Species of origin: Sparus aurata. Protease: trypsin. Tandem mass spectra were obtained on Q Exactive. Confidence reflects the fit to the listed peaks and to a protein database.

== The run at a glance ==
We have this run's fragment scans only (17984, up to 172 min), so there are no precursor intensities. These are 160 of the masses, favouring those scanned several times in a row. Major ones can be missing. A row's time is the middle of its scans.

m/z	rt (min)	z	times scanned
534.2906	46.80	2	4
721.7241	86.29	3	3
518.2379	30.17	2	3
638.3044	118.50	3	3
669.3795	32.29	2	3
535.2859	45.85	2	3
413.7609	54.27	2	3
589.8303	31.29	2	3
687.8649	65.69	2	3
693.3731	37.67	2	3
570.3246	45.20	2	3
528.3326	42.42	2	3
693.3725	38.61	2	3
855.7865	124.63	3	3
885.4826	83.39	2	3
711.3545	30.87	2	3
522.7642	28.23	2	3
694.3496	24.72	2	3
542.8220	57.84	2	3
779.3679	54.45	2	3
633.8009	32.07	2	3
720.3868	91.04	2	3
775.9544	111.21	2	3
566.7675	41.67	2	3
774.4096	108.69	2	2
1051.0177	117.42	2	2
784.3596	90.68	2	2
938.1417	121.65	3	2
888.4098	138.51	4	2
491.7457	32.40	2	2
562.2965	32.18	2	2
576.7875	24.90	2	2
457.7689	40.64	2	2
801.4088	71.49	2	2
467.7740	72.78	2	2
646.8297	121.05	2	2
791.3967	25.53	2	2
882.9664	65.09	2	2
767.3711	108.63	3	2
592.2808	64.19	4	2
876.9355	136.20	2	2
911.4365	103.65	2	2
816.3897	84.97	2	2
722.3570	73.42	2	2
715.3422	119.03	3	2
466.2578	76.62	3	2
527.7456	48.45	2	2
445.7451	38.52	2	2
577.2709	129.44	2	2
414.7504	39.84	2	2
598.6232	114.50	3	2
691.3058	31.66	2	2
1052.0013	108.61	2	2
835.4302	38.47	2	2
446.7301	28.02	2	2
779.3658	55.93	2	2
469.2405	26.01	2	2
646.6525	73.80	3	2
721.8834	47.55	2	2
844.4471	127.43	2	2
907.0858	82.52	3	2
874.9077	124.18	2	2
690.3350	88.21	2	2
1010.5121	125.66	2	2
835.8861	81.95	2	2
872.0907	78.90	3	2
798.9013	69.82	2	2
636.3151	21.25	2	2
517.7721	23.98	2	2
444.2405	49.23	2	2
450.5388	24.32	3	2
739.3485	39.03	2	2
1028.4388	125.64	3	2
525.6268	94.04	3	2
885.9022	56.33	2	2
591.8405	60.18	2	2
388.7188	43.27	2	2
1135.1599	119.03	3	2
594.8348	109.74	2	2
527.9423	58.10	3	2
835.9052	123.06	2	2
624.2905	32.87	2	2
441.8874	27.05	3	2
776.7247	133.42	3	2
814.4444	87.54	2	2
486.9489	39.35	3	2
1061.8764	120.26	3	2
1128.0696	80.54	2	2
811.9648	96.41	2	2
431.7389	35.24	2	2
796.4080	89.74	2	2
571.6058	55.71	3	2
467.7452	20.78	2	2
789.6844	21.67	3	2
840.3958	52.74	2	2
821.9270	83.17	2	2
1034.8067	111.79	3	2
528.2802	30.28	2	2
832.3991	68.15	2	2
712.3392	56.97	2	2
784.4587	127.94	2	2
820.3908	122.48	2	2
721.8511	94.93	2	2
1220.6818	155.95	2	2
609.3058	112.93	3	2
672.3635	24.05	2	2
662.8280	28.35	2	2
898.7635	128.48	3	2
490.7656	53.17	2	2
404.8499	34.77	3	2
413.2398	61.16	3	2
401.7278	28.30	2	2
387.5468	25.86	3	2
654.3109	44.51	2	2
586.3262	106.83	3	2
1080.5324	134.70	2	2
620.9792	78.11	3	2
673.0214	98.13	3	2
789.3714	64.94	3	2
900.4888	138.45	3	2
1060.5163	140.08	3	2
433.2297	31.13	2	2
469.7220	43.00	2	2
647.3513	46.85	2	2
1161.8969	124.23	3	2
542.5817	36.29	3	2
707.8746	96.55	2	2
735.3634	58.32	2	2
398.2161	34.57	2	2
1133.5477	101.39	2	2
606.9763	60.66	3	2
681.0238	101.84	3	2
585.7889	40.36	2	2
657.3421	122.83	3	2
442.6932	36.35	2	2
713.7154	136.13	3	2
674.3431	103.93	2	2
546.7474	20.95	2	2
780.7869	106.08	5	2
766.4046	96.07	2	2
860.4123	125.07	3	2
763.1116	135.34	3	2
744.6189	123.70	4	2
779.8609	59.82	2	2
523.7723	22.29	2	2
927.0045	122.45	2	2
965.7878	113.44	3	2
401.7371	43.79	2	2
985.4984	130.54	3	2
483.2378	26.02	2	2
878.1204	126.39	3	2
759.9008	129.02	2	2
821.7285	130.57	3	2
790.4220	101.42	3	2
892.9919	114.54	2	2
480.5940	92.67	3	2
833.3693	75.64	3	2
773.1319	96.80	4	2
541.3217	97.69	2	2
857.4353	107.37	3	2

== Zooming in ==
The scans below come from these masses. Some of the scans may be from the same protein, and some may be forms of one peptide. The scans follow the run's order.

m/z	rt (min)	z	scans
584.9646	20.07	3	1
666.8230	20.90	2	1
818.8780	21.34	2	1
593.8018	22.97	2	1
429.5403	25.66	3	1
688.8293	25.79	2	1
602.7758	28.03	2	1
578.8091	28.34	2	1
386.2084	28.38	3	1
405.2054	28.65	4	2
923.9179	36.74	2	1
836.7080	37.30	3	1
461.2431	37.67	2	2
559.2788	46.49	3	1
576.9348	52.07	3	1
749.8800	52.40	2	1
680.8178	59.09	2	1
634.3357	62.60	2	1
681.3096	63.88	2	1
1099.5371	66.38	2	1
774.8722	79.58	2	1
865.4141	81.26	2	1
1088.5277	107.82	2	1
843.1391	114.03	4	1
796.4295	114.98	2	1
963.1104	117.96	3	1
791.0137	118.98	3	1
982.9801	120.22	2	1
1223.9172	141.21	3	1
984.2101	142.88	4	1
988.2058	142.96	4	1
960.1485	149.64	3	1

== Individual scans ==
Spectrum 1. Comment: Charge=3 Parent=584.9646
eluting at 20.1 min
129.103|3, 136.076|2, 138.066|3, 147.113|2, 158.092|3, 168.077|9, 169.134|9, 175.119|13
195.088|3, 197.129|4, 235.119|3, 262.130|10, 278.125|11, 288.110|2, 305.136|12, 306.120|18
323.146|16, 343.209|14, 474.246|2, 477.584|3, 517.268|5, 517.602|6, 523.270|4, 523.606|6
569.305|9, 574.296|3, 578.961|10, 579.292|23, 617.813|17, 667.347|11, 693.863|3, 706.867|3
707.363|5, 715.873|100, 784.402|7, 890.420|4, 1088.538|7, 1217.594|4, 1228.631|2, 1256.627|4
Best match: QGHPVSGTYTRPEPAR
Conf.: almost certain
Peak labels:
mz,ion
136.076,Y immonium
158.092,a2
168.077,b2-H2O
169.134,PV-CO internal
175.119,y1
195.088,GH internal
197.129,PV internal
235.119,HP internal
305.136,b3-H2O
306.120,b3-NH3
323.146,b3
343.209,y3
477.584,y13³⁺
523.270,y14³⁺
523.606,y14³⁺+i
569.305,y5
574.296,y10²⁺
578.961,precursor-H2O³⁺
579.292,precursor-NH3³⁺
617.813,y11²⁺
667.347,y12²⁺
706.867,y13-H2O²⁺
707.363,y13-NH3²⁺
715.873,y13²⁺
784.402,y14²⁺
1217.594,y11-NH3

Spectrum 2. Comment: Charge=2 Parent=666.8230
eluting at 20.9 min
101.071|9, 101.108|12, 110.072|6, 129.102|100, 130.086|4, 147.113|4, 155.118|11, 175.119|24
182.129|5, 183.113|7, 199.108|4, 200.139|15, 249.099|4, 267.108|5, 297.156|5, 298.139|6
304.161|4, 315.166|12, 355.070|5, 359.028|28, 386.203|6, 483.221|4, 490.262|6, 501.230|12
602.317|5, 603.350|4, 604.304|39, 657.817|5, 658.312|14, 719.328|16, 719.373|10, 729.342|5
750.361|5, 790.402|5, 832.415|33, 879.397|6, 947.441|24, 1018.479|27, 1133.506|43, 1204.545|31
Best match: KADADLDNSVER
Conf.: almost certain
Peak labels:
mz,ion
101.108,a1
175.119,y1
182.129,b2-H2O
183.113,b2-NH3
200.139,b2
297.156,b3-H2O
298.139,b3-NH3
304.161,y2
315.166,b3
386.203,b4
483.221,b5-H2O
490.262,y4
501.230,b5
604.304,y5
657.817,precursor-H2O²⁺
658.312,precursor-NH3²⁺
719.328,y6
729.342,b7
832.415,y7
947.441,y8
1018.479,y9
1133.506,y10
1204.545,y11

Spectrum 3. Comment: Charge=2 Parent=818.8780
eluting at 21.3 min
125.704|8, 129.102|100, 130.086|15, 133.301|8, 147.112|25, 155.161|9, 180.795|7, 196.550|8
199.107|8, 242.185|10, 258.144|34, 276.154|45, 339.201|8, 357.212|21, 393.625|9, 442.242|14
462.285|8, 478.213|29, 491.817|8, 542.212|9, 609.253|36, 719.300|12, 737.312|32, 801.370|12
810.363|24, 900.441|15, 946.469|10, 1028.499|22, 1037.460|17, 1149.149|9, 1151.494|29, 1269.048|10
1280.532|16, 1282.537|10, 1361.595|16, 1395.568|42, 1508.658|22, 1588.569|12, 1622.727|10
Best match: KLDENSNVQMSDEK
Conf.: almost certain
Peak labels:
mz,ion
129.102,y1-H2O
130.086,y1-NH3
147.112,y1
242.185,b2
258.144,y2-H2O
276.154,y2
339.201,b3-H2O
357.212,b3
478.213,y4
609.253,y5
719.300,y6-H2O
737.312,y6
801.370,b7
810.363,precursor-NH3²⁺
900.441,b8
1028.499,b9
1037.460,y9
1151.494,y10
1280.532,y11
1361.595,b12
1395.568,y12
1508.658,y13

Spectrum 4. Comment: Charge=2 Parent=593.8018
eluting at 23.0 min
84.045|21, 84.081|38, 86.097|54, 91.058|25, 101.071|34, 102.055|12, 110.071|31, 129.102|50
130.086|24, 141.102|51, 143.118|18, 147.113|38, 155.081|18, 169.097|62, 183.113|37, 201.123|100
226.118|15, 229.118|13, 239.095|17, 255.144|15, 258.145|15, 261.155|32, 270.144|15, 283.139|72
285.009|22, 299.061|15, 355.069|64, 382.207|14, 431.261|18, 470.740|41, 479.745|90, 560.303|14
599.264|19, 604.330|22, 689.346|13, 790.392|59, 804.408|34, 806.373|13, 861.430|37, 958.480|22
Best match: EVPATEEAVNK
Conf.: almost certain
Peak labels:
mz,ion
84.045,E-H2O immonium
84.081,K-NH3 immonium
102.055,a1
129.102,y1-H2O
130.086,y1-NH3
147.113,y1
201.123,a2
229.118,b2
261.155,y2
270.144,PAT internal
431.261,y4
470.740,y9-H2O²⁺
479.745,y9²⁺
560.303,y5
599.264,PATEEA internal
689.346,y6
790.392,y7
861.430,y8
958.480,y9

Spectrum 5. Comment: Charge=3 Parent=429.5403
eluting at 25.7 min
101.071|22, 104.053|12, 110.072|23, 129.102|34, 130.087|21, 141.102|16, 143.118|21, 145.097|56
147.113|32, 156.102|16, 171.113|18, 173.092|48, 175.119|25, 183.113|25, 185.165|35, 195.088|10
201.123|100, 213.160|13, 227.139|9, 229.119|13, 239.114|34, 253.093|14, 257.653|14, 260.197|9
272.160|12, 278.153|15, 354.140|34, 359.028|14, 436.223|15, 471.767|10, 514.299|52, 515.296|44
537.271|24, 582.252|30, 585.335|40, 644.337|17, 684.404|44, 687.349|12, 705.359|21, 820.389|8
Best match: DITHDPATGTMK
Conf.: almost certain
Peak labels:
mz,ion
104.053,M immonium
110.072,H immonium
129.102,y1-H2O
130.087,y1-NH3
147.113,y1
201.123,a2
229.119,b2
278.153,y2
354.140,THD internal
436.223,y4
537.271,y5
582.252,b5
687.349,y7-H2O
705.359,y7
820.389,y8
Probably co-isolated: TAVAPIER (2+, m/z 428.75): b2 173.092, y1 175.119, b3 272.160, y4 514.299, y5 585.335, y6 684.404

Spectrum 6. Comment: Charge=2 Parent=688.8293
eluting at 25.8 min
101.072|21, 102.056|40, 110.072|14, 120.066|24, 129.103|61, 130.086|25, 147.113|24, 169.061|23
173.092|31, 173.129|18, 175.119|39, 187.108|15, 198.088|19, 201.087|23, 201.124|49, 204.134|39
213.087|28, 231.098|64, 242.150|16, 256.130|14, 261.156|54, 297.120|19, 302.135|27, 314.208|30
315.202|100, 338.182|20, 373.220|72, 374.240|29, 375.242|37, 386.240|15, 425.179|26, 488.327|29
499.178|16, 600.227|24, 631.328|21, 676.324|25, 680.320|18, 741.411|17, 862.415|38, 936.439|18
Best match: not identified

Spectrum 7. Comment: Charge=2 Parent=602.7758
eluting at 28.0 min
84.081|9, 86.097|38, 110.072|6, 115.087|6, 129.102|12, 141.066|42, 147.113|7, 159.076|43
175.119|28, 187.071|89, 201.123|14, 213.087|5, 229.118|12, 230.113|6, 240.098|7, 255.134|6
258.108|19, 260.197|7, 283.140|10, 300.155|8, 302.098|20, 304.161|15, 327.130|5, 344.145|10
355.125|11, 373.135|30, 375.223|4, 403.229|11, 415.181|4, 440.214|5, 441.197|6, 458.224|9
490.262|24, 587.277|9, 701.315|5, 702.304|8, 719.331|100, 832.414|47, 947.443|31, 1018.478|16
Compared with scan 2, this peptide measures about 128.09 Da lighter. Shared peaks include that scan's y1, y2, y4, y6, y7, y8 and y9. Shifted by that mass: that scan's b3 to 187.071 (b2 here), b4 to 258.108 (b3 here), b5 to 373.135 (b4 here).
Best match: ADADLDNSVER
Conf.: almost certain
Peak labels:
mz,ion
86.097,L/I immonium
159.076,a2
175.119,y1
187.071,b2
201.123,DL-CO internal
229.118,DL internal
230.113,a3
240.098,b3-H2O
258.108,b3
300.155,ADL internal
302.098,DAD internal
304.161,y2
344.145,DLD internal
355.125,b4-H2O
373.135,b4
403.229,y3
415.181,DADL internal
490.262,y4
587.277,y5-NH3
701.315,y6-H2O
702.304,y6-NH3
719.331,y6
832.414,y7
947.443,y8
1018.478,y9

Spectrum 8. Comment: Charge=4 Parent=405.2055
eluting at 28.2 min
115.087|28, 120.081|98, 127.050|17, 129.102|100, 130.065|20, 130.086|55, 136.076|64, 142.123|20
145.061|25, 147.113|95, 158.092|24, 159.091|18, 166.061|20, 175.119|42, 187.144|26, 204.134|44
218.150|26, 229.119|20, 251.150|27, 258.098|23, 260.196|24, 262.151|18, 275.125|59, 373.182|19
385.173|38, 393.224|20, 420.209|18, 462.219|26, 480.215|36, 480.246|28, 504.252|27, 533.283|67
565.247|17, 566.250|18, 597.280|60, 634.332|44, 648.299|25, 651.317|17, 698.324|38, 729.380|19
Best match: HHQVNIHTFNQSR
Conf.: almost certain
Peak labels:
mz,ion
120.081,F immonium
158.092,y1-NH3
175.119,y1
262.151,y2
275.125,b2
373.182,y3-NH3
385.173,b3-H2O
504.252,y4
651.317,y5
729.380,b6

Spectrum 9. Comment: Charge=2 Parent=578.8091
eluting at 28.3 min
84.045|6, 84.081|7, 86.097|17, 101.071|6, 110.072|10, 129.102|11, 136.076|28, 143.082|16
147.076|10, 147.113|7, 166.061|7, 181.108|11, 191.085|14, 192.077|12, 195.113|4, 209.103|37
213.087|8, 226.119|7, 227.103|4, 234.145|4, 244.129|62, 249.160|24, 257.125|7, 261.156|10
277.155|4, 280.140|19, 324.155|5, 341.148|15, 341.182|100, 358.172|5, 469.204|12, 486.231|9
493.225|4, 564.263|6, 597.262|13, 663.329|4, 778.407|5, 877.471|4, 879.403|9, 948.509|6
Best match: AHAVFQEINK
Conf.: almost certain
Peak labels:
mz,ion
84.045,E-H2O immonium
84.081,K-NH3 immonium
86.097,L/I immonium
101.071,Q immonium
110.072,H immonium
129.102,y1-H2O
147.113,y1
181.108,a2
209.103,b2
244.129,y2-NH3
261.156,y2
280.140,b3
778.407,y6
877.471,y7
948.509,y8

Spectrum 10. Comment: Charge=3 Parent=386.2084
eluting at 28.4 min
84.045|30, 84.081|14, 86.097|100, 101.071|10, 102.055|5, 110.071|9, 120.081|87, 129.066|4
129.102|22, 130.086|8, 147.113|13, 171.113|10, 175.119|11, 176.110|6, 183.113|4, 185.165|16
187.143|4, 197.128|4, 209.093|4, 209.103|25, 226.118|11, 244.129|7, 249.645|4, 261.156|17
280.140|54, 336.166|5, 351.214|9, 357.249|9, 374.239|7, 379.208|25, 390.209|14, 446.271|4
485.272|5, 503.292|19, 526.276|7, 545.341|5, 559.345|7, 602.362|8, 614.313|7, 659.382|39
The same neutral mass as scan 9, at another charge and at about the same time. The peaks in common include scan 9's b2, b3, y1 and y2.
Best match: AHAVFQEINK
Conf.: almost certain
Peak labels:
mz,ion
84.045,E-H2O immonium
84.081,K-NH3 immonium
86.097,L/I immonium
101.071,Q immonium
102.055,E immonium
110.071,H immonium
120.081,F immonium
129.102,y1-H2O
130.086,y1-NH3
147.113,y1
171.113,AV internal
209.103,b2
244.129,y2-NH3
261.156,y2
280.140,b3
351.214,a4
374.239,y3
379.208,b4
485.272,y4-H2O
526.276,b5
614.313,y5-NH3

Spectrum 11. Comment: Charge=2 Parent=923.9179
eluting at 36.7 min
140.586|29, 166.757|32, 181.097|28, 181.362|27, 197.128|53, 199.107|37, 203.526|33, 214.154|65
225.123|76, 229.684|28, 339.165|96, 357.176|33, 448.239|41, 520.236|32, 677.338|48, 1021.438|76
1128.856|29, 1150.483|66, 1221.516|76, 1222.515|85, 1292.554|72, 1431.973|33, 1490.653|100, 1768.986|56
Best match: no peptide assigned

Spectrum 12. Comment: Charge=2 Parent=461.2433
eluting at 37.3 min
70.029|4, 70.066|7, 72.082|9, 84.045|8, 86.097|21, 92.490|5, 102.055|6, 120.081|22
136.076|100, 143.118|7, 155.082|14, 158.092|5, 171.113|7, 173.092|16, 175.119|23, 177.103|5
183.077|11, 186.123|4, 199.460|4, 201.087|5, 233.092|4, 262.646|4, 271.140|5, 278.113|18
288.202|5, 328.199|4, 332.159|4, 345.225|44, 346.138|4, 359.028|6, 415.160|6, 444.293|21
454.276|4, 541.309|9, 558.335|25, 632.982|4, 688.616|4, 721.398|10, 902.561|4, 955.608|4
Best match: EAYNVGIR
Conf.: almost certain
Peak labels:
mz,ion
72.082,V immonium
84.045,E-H2O immonium
86.097,L/I immonium
102.055,a1
136.076,Y immonium
143.118,GI-CO internal
158.092,y1-NH3
171.113,GI internal
173.092,a2
175.119,y1
183.077,b2-H2O
201.087,b2
271.140,NVG internal
278.113,YN internal
288.202,y2
328.199,y3-NH3
345.225,y3
346.138,b3-H2O
444.293,y4
541.309,y5-NH3
558.335,y5
721.398,y6

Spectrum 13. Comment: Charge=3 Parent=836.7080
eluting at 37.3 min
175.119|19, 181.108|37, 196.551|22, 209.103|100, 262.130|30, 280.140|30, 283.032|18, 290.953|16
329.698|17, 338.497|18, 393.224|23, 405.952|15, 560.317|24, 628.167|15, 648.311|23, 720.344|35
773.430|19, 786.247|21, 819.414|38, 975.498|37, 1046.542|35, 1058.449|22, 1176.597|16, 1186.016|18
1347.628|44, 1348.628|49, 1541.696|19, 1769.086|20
Best match: HAALGENNC[Carbamidomethyl]GHGEDAGVVC[Carbamidomethyl]SANIR
Conf.: almost certain
Peak labels:
mz,ion
175.119,y1
181.108,a2
209.103,b2
262.130,b3-H2O
280.140,b3
393.224,b4
560.317,y5
720.344,y6
819.414,y7
975.498,y9
1046.542,y10
1058.449,y20²⁺
1186.016,y23²⁺
1347.628,y13
1348.628,y13+i
1541.696,y15

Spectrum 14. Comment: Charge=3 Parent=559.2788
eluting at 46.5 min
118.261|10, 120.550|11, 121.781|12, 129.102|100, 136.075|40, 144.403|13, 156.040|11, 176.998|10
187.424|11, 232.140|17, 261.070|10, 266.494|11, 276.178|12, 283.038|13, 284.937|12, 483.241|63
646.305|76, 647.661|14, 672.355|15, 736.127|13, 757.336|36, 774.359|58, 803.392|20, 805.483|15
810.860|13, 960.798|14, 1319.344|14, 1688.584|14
Best match: IKLDSDMVQYGGHGR
Conf.: highly likely
Peak labels:
mz,ion
136.075,Y immonium
232.140,y2
483.241,y5
646.305,y6
672.355,b6
757.336,y7-NH3
774.359,y7
803.392,b7

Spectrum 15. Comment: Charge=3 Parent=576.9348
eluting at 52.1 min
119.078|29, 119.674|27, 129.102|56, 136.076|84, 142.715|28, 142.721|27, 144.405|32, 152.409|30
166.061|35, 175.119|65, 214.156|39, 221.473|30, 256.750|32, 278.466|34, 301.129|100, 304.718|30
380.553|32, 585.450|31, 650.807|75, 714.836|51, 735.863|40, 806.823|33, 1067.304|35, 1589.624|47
Best match: YHQLYAFDRDMNR
Conf.: highly likely
Peak labels:
mz,ion
136.076,Y immonium
175.119,y1
301.129,b2
650.807,y10²⁺
714.836,y11²⁺

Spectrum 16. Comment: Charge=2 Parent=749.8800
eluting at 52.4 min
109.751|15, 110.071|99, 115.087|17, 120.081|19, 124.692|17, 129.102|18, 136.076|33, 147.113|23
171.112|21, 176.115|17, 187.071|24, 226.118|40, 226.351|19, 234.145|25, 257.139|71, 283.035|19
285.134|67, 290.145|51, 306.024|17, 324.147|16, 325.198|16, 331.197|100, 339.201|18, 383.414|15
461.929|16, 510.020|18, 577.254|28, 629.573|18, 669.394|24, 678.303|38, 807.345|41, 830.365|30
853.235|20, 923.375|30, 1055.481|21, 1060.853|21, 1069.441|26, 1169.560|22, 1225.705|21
Best match: HFSSLEEPQIPSK
Conf.: almost certain
Peak labels:
mz,ion
110.071,H immonium
120.081,F immonium
129.102,y1-H2O
147.113,y1
226.118,PQ internal
234.145,y2
257.139,a2
285.134,b2
331.197,y3
339.201,PQI internal
669.394,y6
830.365,b7
1055.481,b9
Probably co-isolated: LGEEFDETTADDR (2+, m/z 749.32): b2 171.112, y2 290.145, y5 577.254, y6 678.303, y7 807.345, y9 1069.441

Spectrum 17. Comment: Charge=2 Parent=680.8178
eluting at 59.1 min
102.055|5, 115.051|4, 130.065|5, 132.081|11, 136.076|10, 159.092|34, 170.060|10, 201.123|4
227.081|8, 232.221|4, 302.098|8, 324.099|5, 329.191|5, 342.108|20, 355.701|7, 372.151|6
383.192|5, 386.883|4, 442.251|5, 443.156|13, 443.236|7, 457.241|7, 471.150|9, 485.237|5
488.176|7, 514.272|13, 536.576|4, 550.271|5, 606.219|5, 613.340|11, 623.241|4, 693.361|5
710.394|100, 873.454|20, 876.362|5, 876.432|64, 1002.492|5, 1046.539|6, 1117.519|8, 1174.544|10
Best match: WGDEYPVANGPR
Conf.: almost certain
Peak labels:
mz,ion
102.055,E immonium
136.076,Y immonium
159.092,W immonium
302.098,GDE internal
329.191,y3
355.701,y7²⁺
443.236,y4
488.176,b4
514.272,y5
613.340,y6
693.361,y7-NH3
710.394,y7
873.454,y8
1002.492,y9
1117.519,y10
1174.544,y11

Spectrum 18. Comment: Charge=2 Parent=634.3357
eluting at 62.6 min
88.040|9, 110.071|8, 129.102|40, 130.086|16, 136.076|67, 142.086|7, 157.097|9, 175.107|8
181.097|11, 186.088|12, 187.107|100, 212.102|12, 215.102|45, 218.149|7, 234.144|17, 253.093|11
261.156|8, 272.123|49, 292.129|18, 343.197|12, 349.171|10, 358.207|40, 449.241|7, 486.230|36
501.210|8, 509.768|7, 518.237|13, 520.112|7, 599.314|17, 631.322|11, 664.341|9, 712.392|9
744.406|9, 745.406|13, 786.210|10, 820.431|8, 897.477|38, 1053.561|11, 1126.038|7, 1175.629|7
Best match: DVGVGQLLHDSK
Conf.: almost certain
Peak labels:
mz,ion
88.040,a1
110.071,H immonium
129.102,y1-H2O
130.086,y1-NH3
157.097,VG internal
186.088,GQ internal
187.107,a2
215.102,b2
234.144,y2
253.093,HD internal
272.123,b3
349.171,y3
449.241,y8²⁺
486.230,y4
599.314,y5
712.392,y6
897.477,y8
1053.561,y10
Probably co-isolated: DDYQLIC[Carbamidomethyl]PNK (2+, m/z 633.29): y2 261.156, y3 358.207, y4 518.237, y5 631.322, y6 744.406

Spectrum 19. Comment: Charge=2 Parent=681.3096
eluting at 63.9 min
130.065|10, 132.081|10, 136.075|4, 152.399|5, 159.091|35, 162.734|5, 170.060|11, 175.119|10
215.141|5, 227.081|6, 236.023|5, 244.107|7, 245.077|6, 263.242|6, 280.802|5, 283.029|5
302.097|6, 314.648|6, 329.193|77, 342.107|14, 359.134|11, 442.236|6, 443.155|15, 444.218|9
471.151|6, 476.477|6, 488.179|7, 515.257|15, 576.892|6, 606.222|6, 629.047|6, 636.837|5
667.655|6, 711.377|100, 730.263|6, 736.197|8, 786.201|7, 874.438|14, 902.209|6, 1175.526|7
Relative to scan 17, the neutral mass is about 0.98 Da heavier. Shared peaks include scan 17's b4 and y3. Moved by the same mass: scan 17's y4 to 444.218, y5 to 515.257, y7 to 711.377, y8 to 874.438, y11 to 1175.526.
Best match: WGDEYPVAN[Deamidated]GPR
Conf.: almost certain
Peak labels:
mz,ion
136.075,Y immonium
159.091,W immonium
175.119,y1
244.107,b2
245.077,DE internal
302.097,GDE internal
329.193,y3
359.134,b3
444.218,y4
488.179,b4
515.257,y5
711.377,y7
874.438,y8
1175.526,y11

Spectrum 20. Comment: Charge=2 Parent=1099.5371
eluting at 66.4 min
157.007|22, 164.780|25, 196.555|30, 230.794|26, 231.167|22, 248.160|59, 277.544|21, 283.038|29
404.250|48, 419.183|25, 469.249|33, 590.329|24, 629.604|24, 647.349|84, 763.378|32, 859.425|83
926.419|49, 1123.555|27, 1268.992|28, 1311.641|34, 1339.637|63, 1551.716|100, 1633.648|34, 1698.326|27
Best match: PASGRPQC[Carbamidomethyl]PSLSTPDGWGVTK
Conf.: highly likely
Peak labels:
mz,ion
248.160,y2
404.250,y4
469.249,b5
590.329,y5
647.349,y6
859.425,y8
926.419,b18²⁺
1311.641,a13
1339.637,b13
1551.716,b15

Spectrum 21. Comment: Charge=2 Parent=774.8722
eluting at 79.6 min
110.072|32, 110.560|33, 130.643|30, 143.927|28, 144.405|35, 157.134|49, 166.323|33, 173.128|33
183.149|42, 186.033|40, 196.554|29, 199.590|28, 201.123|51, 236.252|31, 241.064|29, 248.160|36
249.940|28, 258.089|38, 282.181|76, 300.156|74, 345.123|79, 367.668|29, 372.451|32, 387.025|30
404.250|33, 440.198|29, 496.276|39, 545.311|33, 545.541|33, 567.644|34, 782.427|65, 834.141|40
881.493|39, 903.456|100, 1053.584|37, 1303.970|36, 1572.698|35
Best match: C[Carbamidomethyl]PSLSTPESWGVTK
Conf.: highly likely
Peak labels:
mz,ion
248.160,y2
258.089,b2
345.123,b3
404.250,y4
440.198,b4-H2O
903.456,y8

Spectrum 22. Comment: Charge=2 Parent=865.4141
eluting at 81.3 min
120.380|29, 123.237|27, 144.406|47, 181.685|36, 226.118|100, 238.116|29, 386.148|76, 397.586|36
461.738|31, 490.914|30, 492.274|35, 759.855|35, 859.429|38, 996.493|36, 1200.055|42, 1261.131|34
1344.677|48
Best match: PQC[Carbamidomethyl]PSLSTPDGWGVTK
Conf.: about even
Peak labels:
mz,ion
226.118,b2
386.148,b3
859.429,y8
1344.677,y13

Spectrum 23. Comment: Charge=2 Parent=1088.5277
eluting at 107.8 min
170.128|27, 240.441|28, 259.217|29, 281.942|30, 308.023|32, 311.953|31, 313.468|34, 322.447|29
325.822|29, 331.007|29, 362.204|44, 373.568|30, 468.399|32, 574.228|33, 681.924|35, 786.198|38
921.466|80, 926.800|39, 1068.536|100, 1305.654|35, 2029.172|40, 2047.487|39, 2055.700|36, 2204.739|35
Best match: YSGHETATFIFPSVEFSQK picked at isotope +1
Conf.: about even
Peak labels:
mz,ion
362.204,y3
574.228,b5
921.466,y8
1068.536,y9

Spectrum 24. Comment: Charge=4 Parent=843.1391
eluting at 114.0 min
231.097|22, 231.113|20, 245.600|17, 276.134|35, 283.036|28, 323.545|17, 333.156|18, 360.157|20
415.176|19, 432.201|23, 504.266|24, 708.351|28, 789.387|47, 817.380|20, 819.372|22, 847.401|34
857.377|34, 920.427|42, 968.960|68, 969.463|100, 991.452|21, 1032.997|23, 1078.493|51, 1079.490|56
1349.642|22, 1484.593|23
Best match: LDHNTEFFTEAQPFN[Deamidated]GRPNSMQVYIPC[Carbamidomethyl]R
Conf.: highly likely
Peak labels:
mz,ion
360.157,PFN[Deamidated] internal
415.176,y3-NH3
432.201,y3
708.351,y5
789.387,y13²⁺
857.377,b7
920.427,y15²⁺
968.960,y16²⁺
969.463,y16²⁺+i
1032.997,y17²⁺

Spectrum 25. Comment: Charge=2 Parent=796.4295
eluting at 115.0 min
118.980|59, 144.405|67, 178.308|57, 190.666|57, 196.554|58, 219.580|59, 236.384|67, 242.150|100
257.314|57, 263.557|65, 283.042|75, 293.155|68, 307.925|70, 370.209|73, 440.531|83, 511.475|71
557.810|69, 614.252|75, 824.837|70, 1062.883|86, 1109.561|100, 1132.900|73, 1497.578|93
Best match: QLQIGPQLFYAEGK
Conf.: about even
Peak labels:
mz,ion
242.150,b2
370.209,b3
1109.561,y10

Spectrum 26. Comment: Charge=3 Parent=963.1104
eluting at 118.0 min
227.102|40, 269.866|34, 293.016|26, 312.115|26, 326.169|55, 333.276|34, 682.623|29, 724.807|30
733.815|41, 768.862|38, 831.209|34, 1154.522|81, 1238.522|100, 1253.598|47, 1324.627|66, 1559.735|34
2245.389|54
Best match: HALDAEGVDTDNPEVAVTENFLC[Carbamidomethyl]TGGR
Conf.: about even
Peak labels:
mz,ion
326.169,PEV internal
1154.522,y10
1238.522,b12
1253.598,y11
1324.627,y12

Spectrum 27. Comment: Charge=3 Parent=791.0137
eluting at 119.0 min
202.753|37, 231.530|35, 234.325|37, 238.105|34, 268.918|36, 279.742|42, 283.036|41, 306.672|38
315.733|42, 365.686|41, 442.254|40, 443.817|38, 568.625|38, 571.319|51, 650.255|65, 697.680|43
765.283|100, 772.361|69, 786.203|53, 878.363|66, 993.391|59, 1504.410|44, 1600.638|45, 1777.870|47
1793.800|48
Best match: EFASSHIPGASFFDIDEC[Carbamidomethyl]ADR
Conf.: highly likely
Peak labels:
mz,ion
650.255,y5
765.283,y6
772.361,b7
878.363,y7
993.391,y8

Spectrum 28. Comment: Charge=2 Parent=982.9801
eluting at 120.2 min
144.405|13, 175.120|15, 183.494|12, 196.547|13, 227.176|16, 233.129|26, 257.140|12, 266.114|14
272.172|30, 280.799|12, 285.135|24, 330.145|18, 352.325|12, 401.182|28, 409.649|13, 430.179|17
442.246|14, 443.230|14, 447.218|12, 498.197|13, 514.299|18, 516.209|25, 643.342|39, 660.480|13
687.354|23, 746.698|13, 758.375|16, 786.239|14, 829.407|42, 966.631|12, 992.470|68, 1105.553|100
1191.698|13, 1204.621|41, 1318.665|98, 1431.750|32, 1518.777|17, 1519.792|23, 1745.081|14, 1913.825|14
Best match: EGPYSINVLYADEEIPR
Conf.: almost certain
Peak labels:
mz,ion
175.120,y1
266.114,b3-H2O
272.172,y2
514.299,y4
516.209,b5-H2O
643.342,y5
758.375,y6
829.407,y7
992.470,y8
1105.553,y9
1204.621,y10
1318.665,y11
1431.750,y12
1518.777,y13
1519.792,y13+i

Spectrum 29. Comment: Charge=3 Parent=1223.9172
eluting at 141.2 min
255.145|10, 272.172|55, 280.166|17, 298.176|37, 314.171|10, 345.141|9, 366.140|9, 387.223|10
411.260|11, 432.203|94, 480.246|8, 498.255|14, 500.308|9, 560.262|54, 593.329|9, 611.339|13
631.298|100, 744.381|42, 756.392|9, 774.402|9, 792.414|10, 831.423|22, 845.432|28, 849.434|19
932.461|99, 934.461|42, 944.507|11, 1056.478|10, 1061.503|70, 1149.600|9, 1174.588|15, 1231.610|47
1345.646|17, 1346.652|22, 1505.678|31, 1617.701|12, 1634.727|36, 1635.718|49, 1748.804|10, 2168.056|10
Best match: ITTIAEYGIGSGQTWTDQIEC[Carbamidomethyl]NGLESTLAQC[Carbamidomethyl]PR
Conf.: highly likely
Peak labels:
mz,ion
255.145,y2-NH3
272.172,y2
298.176,b3-H2O
314.171,IAE internal
345.141,TDQ internal
387.223,TTIA internal
411.260,b4-H2O
432.203,y3
500.308,b5
560.262,y4
611.339,b6-H2O
631.298,y5
744.381,y6
774.402,b7-H2O
792.414,b7
831.423,b8-H2O
845.432,y7
849.434,b8
932.461,y8
944.507,b9-H2O
1061.503,y9
1174.588,y10
1231.610,y11
1345.646,y12
1346.652,y12+i
1505.678,y13
1617.701,y14-NH3
1634.727,y14
1635.718,y14+i

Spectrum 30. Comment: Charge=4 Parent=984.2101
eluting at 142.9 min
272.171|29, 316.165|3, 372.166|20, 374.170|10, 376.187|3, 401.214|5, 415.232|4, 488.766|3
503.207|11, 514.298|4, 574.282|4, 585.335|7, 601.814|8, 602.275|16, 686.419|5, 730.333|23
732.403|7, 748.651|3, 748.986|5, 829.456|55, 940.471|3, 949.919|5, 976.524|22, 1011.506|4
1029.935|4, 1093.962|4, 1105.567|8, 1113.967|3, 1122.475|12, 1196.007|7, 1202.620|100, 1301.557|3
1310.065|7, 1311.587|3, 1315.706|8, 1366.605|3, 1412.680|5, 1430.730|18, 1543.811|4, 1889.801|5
Best match: AHYMVQPLAYHTPDC[Carbamidomethyl]NC[Carbamidomethyl]QGFIDLPEFPFALEPR
Conf.: almost certain
Peak labels:
mz,ion
272.171,y2
316.165,PFA internal
372.166,b3
374.170,PEF internal
376.187,FID internal
401.214,y3
415.232,y7²⁺
488.766,y8²⁺
503.207,b4
514.298,y4
574.282,a5
585.335,y5
601.814,y10²⁺
602.275,b5
730.333,b6
732.403,y6
748.651,b19³⁺
748.986,b19³⁺+i
829.456,y7
940.471,b8
949.919,b16²⁺
976.524,y8
1011.506,b9
1029.935,b17²⁺
1093.962,b18²⁺
1105.567,y9
1113.967,b19-NH3²⁺
1122.475,b19²⁺
1196.007,b20²⁺
1202.620,y10
1301.557,b22-NH3²⁺
1310.065,b22²⁺
1315.706,y11
1366.605,b23²⁺
1412.680,b12
1430.730,y12
1543.811,y13

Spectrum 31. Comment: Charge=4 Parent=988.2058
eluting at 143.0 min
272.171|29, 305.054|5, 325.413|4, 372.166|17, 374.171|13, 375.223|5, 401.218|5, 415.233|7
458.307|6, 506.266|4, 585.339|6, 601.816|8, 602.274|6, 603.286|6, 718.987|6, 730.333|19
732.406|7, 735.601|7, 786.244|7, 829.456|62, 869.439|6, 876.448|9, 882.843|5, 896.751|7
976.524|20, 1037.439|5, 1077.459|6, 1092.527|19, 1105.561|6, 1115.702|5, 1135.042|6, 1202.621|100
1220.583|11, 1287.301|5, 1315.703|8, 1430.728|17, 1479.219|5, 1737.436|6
Best match: AHYMVQPLAYH[Oxidation]TPDC[Carbamidomethyl]NC[Carbamidomethyl]QGFIDLPEFPFALEPR
Conf.: about even
Alternatives: AHYMVQPLAYHTP[Oxidation]DC[Carbamidomethyl]NC[Carbamidomethyl]QGFIDLPEFPFALEPR [less likely]; AHYM[Oxidation]VQPLAYHTPDC[Carbamidomethyl]NC[Carbamidomethyl]QGFIDLPEFPFALEPR [less likely]; AHYMVQP[Oxidation]LAYHTPDC[Carbamidomethyl]NC[Carbamidomethyl]QGFIDLPEFPFALEPR [less likely]
Localization is not certain.
Peak labels (first sequence):
mz,ion
272.171,y2
372.166,b3
374.171,PEF internal
401.218,y3
415.233,y7²⁺
585.339,y5
601.816,y10²⁺
602.274,b5
730.333,b6
732.406,y6
829.456,y7
976.524,y8
1105.561,y9
1202.621,y10
1315.703,y11
1430.728,y12

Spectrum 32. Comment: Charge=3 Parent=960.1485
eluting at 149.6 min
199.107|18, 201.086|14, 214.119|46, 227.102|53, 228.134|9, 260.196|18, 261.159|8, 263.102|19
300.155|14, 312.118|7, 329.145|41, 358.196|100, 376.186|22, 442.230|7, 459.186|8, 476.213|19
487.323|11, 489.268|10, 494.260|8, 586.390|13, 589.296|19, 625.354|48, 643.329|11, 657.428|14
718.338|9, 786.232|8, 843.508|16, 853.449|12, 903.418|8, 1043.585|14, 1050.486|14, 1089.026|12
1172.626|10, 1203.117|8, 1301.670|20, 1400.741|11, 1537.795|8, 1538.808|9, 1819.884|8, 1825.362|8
Best match: NVDFLIAEYFEHVEEAEWAVQVLK
Conf.: almost certain
Peak labels:
mz,ion
201.086,AE internal
214.119,b2
228.134,VQ internal
260.196,y2
261.159,FL internal
263.102,DF internal
312.118,b3-NH3
329.145,b3
376.186,DFL internal
459.186,b4-NH3
476.213,b4
487.323,y4
489.268,DFLI internal
586.390,y5
589.296,b5
657.428,y6
843.508,y7
1043.585,y9
1089.026,y18²⁺
1172.626,y10
1301.670,y11
1400.741,y12
1537.795,y13
1538.808,y13+i

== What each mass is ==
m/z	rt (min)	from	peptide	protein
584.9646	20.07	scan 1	QGHPVSGTYTRPEPAR	Sulfurtransferase (A0A671WIK7)
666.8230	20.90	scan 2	KADADLDNSVER	Soluble scavenger receptor cysteine-rich domain-containing protein SSC5D (A0A671VY82)
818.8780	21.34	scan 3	KLDENSNVQMSDEK	cyp1a1
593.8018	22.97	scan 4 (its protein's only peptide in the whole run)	EVPATEEAVNK	EPB41L2 (rests on one peptide)
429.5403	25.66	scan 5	DITHDPATGTMK	rbp5
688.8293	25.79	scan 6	no label	-
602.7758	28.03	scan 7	ADADLDNSVER	Soluble scavenger receptor cysteine-rich domain-containing protein SSC5D (A0A671VY82)
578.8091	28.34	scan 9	AHAVFQEINK	PODN
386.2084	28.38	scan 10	AHAVFQEINK	PODN
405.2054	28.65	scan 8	HHQVNIHTFNQSR	UGP2
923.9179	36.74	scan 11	no label	-
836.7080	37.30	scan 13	HAALGENNC[Carbamidomethyl]GHGEDAGVVC[Carbamidomethyl]SANIR	Soluble scavenger receptor cysteine-rich domain-containing protein SSC5D (A0A671VY82)
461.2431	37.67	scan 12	EAYNVGIR	a variant or close relative of BHMT
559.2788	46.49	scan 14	IKLDSDMVQYGGHGR	GBE1
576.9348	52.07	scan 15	YHQLYAFDRDMNR	GBE1
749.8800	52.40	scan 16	HFSSLEEPQIPSK	PPP1R3G
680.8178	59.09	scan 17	WGDEYPVANGPR	cahz
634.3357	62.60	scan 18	DVGVGQLLHDSK	CNDP2
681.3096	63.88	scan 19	WGDEYPVAN[Deamidated]GPR	cahz
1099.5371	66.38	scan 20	PASGRPQC[Carbamidomethyl]PSLSTPDGWGVTK	a variant or close relative of BHMT
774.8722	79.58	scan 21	C[Carbamidomethyl]PSLSTPESWGVTK	a variant or close relative of BHMT
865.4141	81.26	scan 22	PQC[Carbamidomethyl]PSLSTPDGWGVTK (uncertain)	a variant or close relative of BHMT, if the peptide is right
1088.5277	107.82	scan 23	YSGHETATFIFPSVEFSQK picked at isotope +1 (uncertain)	a variant or close relative of Soluble scavenger receptor cysteine-rich domain-containing protein SSC5D (A0A671VY82), if the peptide is right
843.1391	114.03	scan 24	LDHNTEFFTEAQPFN[Deamidated]GRPNSMQVYIPC[Carbamidomethyl]R	GBE1
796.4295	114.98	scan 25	QLQIGPQLFYAEGK (uncertain)	AOC3, if the peptide is right
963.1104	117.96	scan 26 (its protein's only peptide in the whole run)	HALDAEGVDTDNPEVAVTENFLC[Carbamidomethyl]TGGR (uncertain)	C3/C5 convertase (A0A671VIF6), if the peptide is right (rests on one peptide)
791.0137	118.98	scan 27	EFASSHIPGASFFDIDEC[Carbamidomethyl]ADR	Sulfurtransferase (A0A671WIK7)
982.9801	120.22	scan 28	EGPYSINVLYADEEIPR	flna
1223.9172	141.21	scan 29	ITTIAEYGIGSGQTWTDQIEC[Carbamidomethyl]NGLESTLAQC[Carbamidomethyl]PR	a variant or close relative of Soluble scavenger receptor cysteine-rich domain-containing protein SSC5D (A0A671VY82)
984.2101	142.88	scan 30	AHYMVQPLAYHTPDC[Carbamidomethyl]NC[Carbamidomethyl]QGFIDLPEFPFALEPR	BHMT
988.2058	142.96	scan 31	AHYMVQPLAYH[Oxidation]TPDC[Carbamidomethyl]NC[Carbamidomethyl]QGFIDLPEFPFALEPR (site uncertain)	BHMT
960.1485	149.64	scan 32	NVDFLIAEYFEHVEEAEWAVQVLK	BHMT

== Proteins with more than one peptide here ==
- Scans 1 and 27: 2 peptides of Sulfurtransferase (LOC115576048, A0A671WIK7). These scans cover residues 50-70 and 140-155 of its 299 residues.
- Scans 2, 7, 13 and 29: 4 peptides of Soluble scavenger receptor cysteine-rich domain-containing protein SSC5D (LOC115573554, A0A671VY82) or of its close relatives. Scan 23 may belong here too.
- Scans 12, 20, 21, 30, 31 and 32: 5 peptides of Betaine homocysteine methyltransferase (BHMT, Q1KMD2) or of its close relatives. Scan 22 may belong here too.
- Scans 14, 15 and 24: 3 peptides of 1,4-alpha-glucan branching enzyme (GBE1, A0A671V463). These scans cover residues 562-574 and 633-675 of its 689 residues.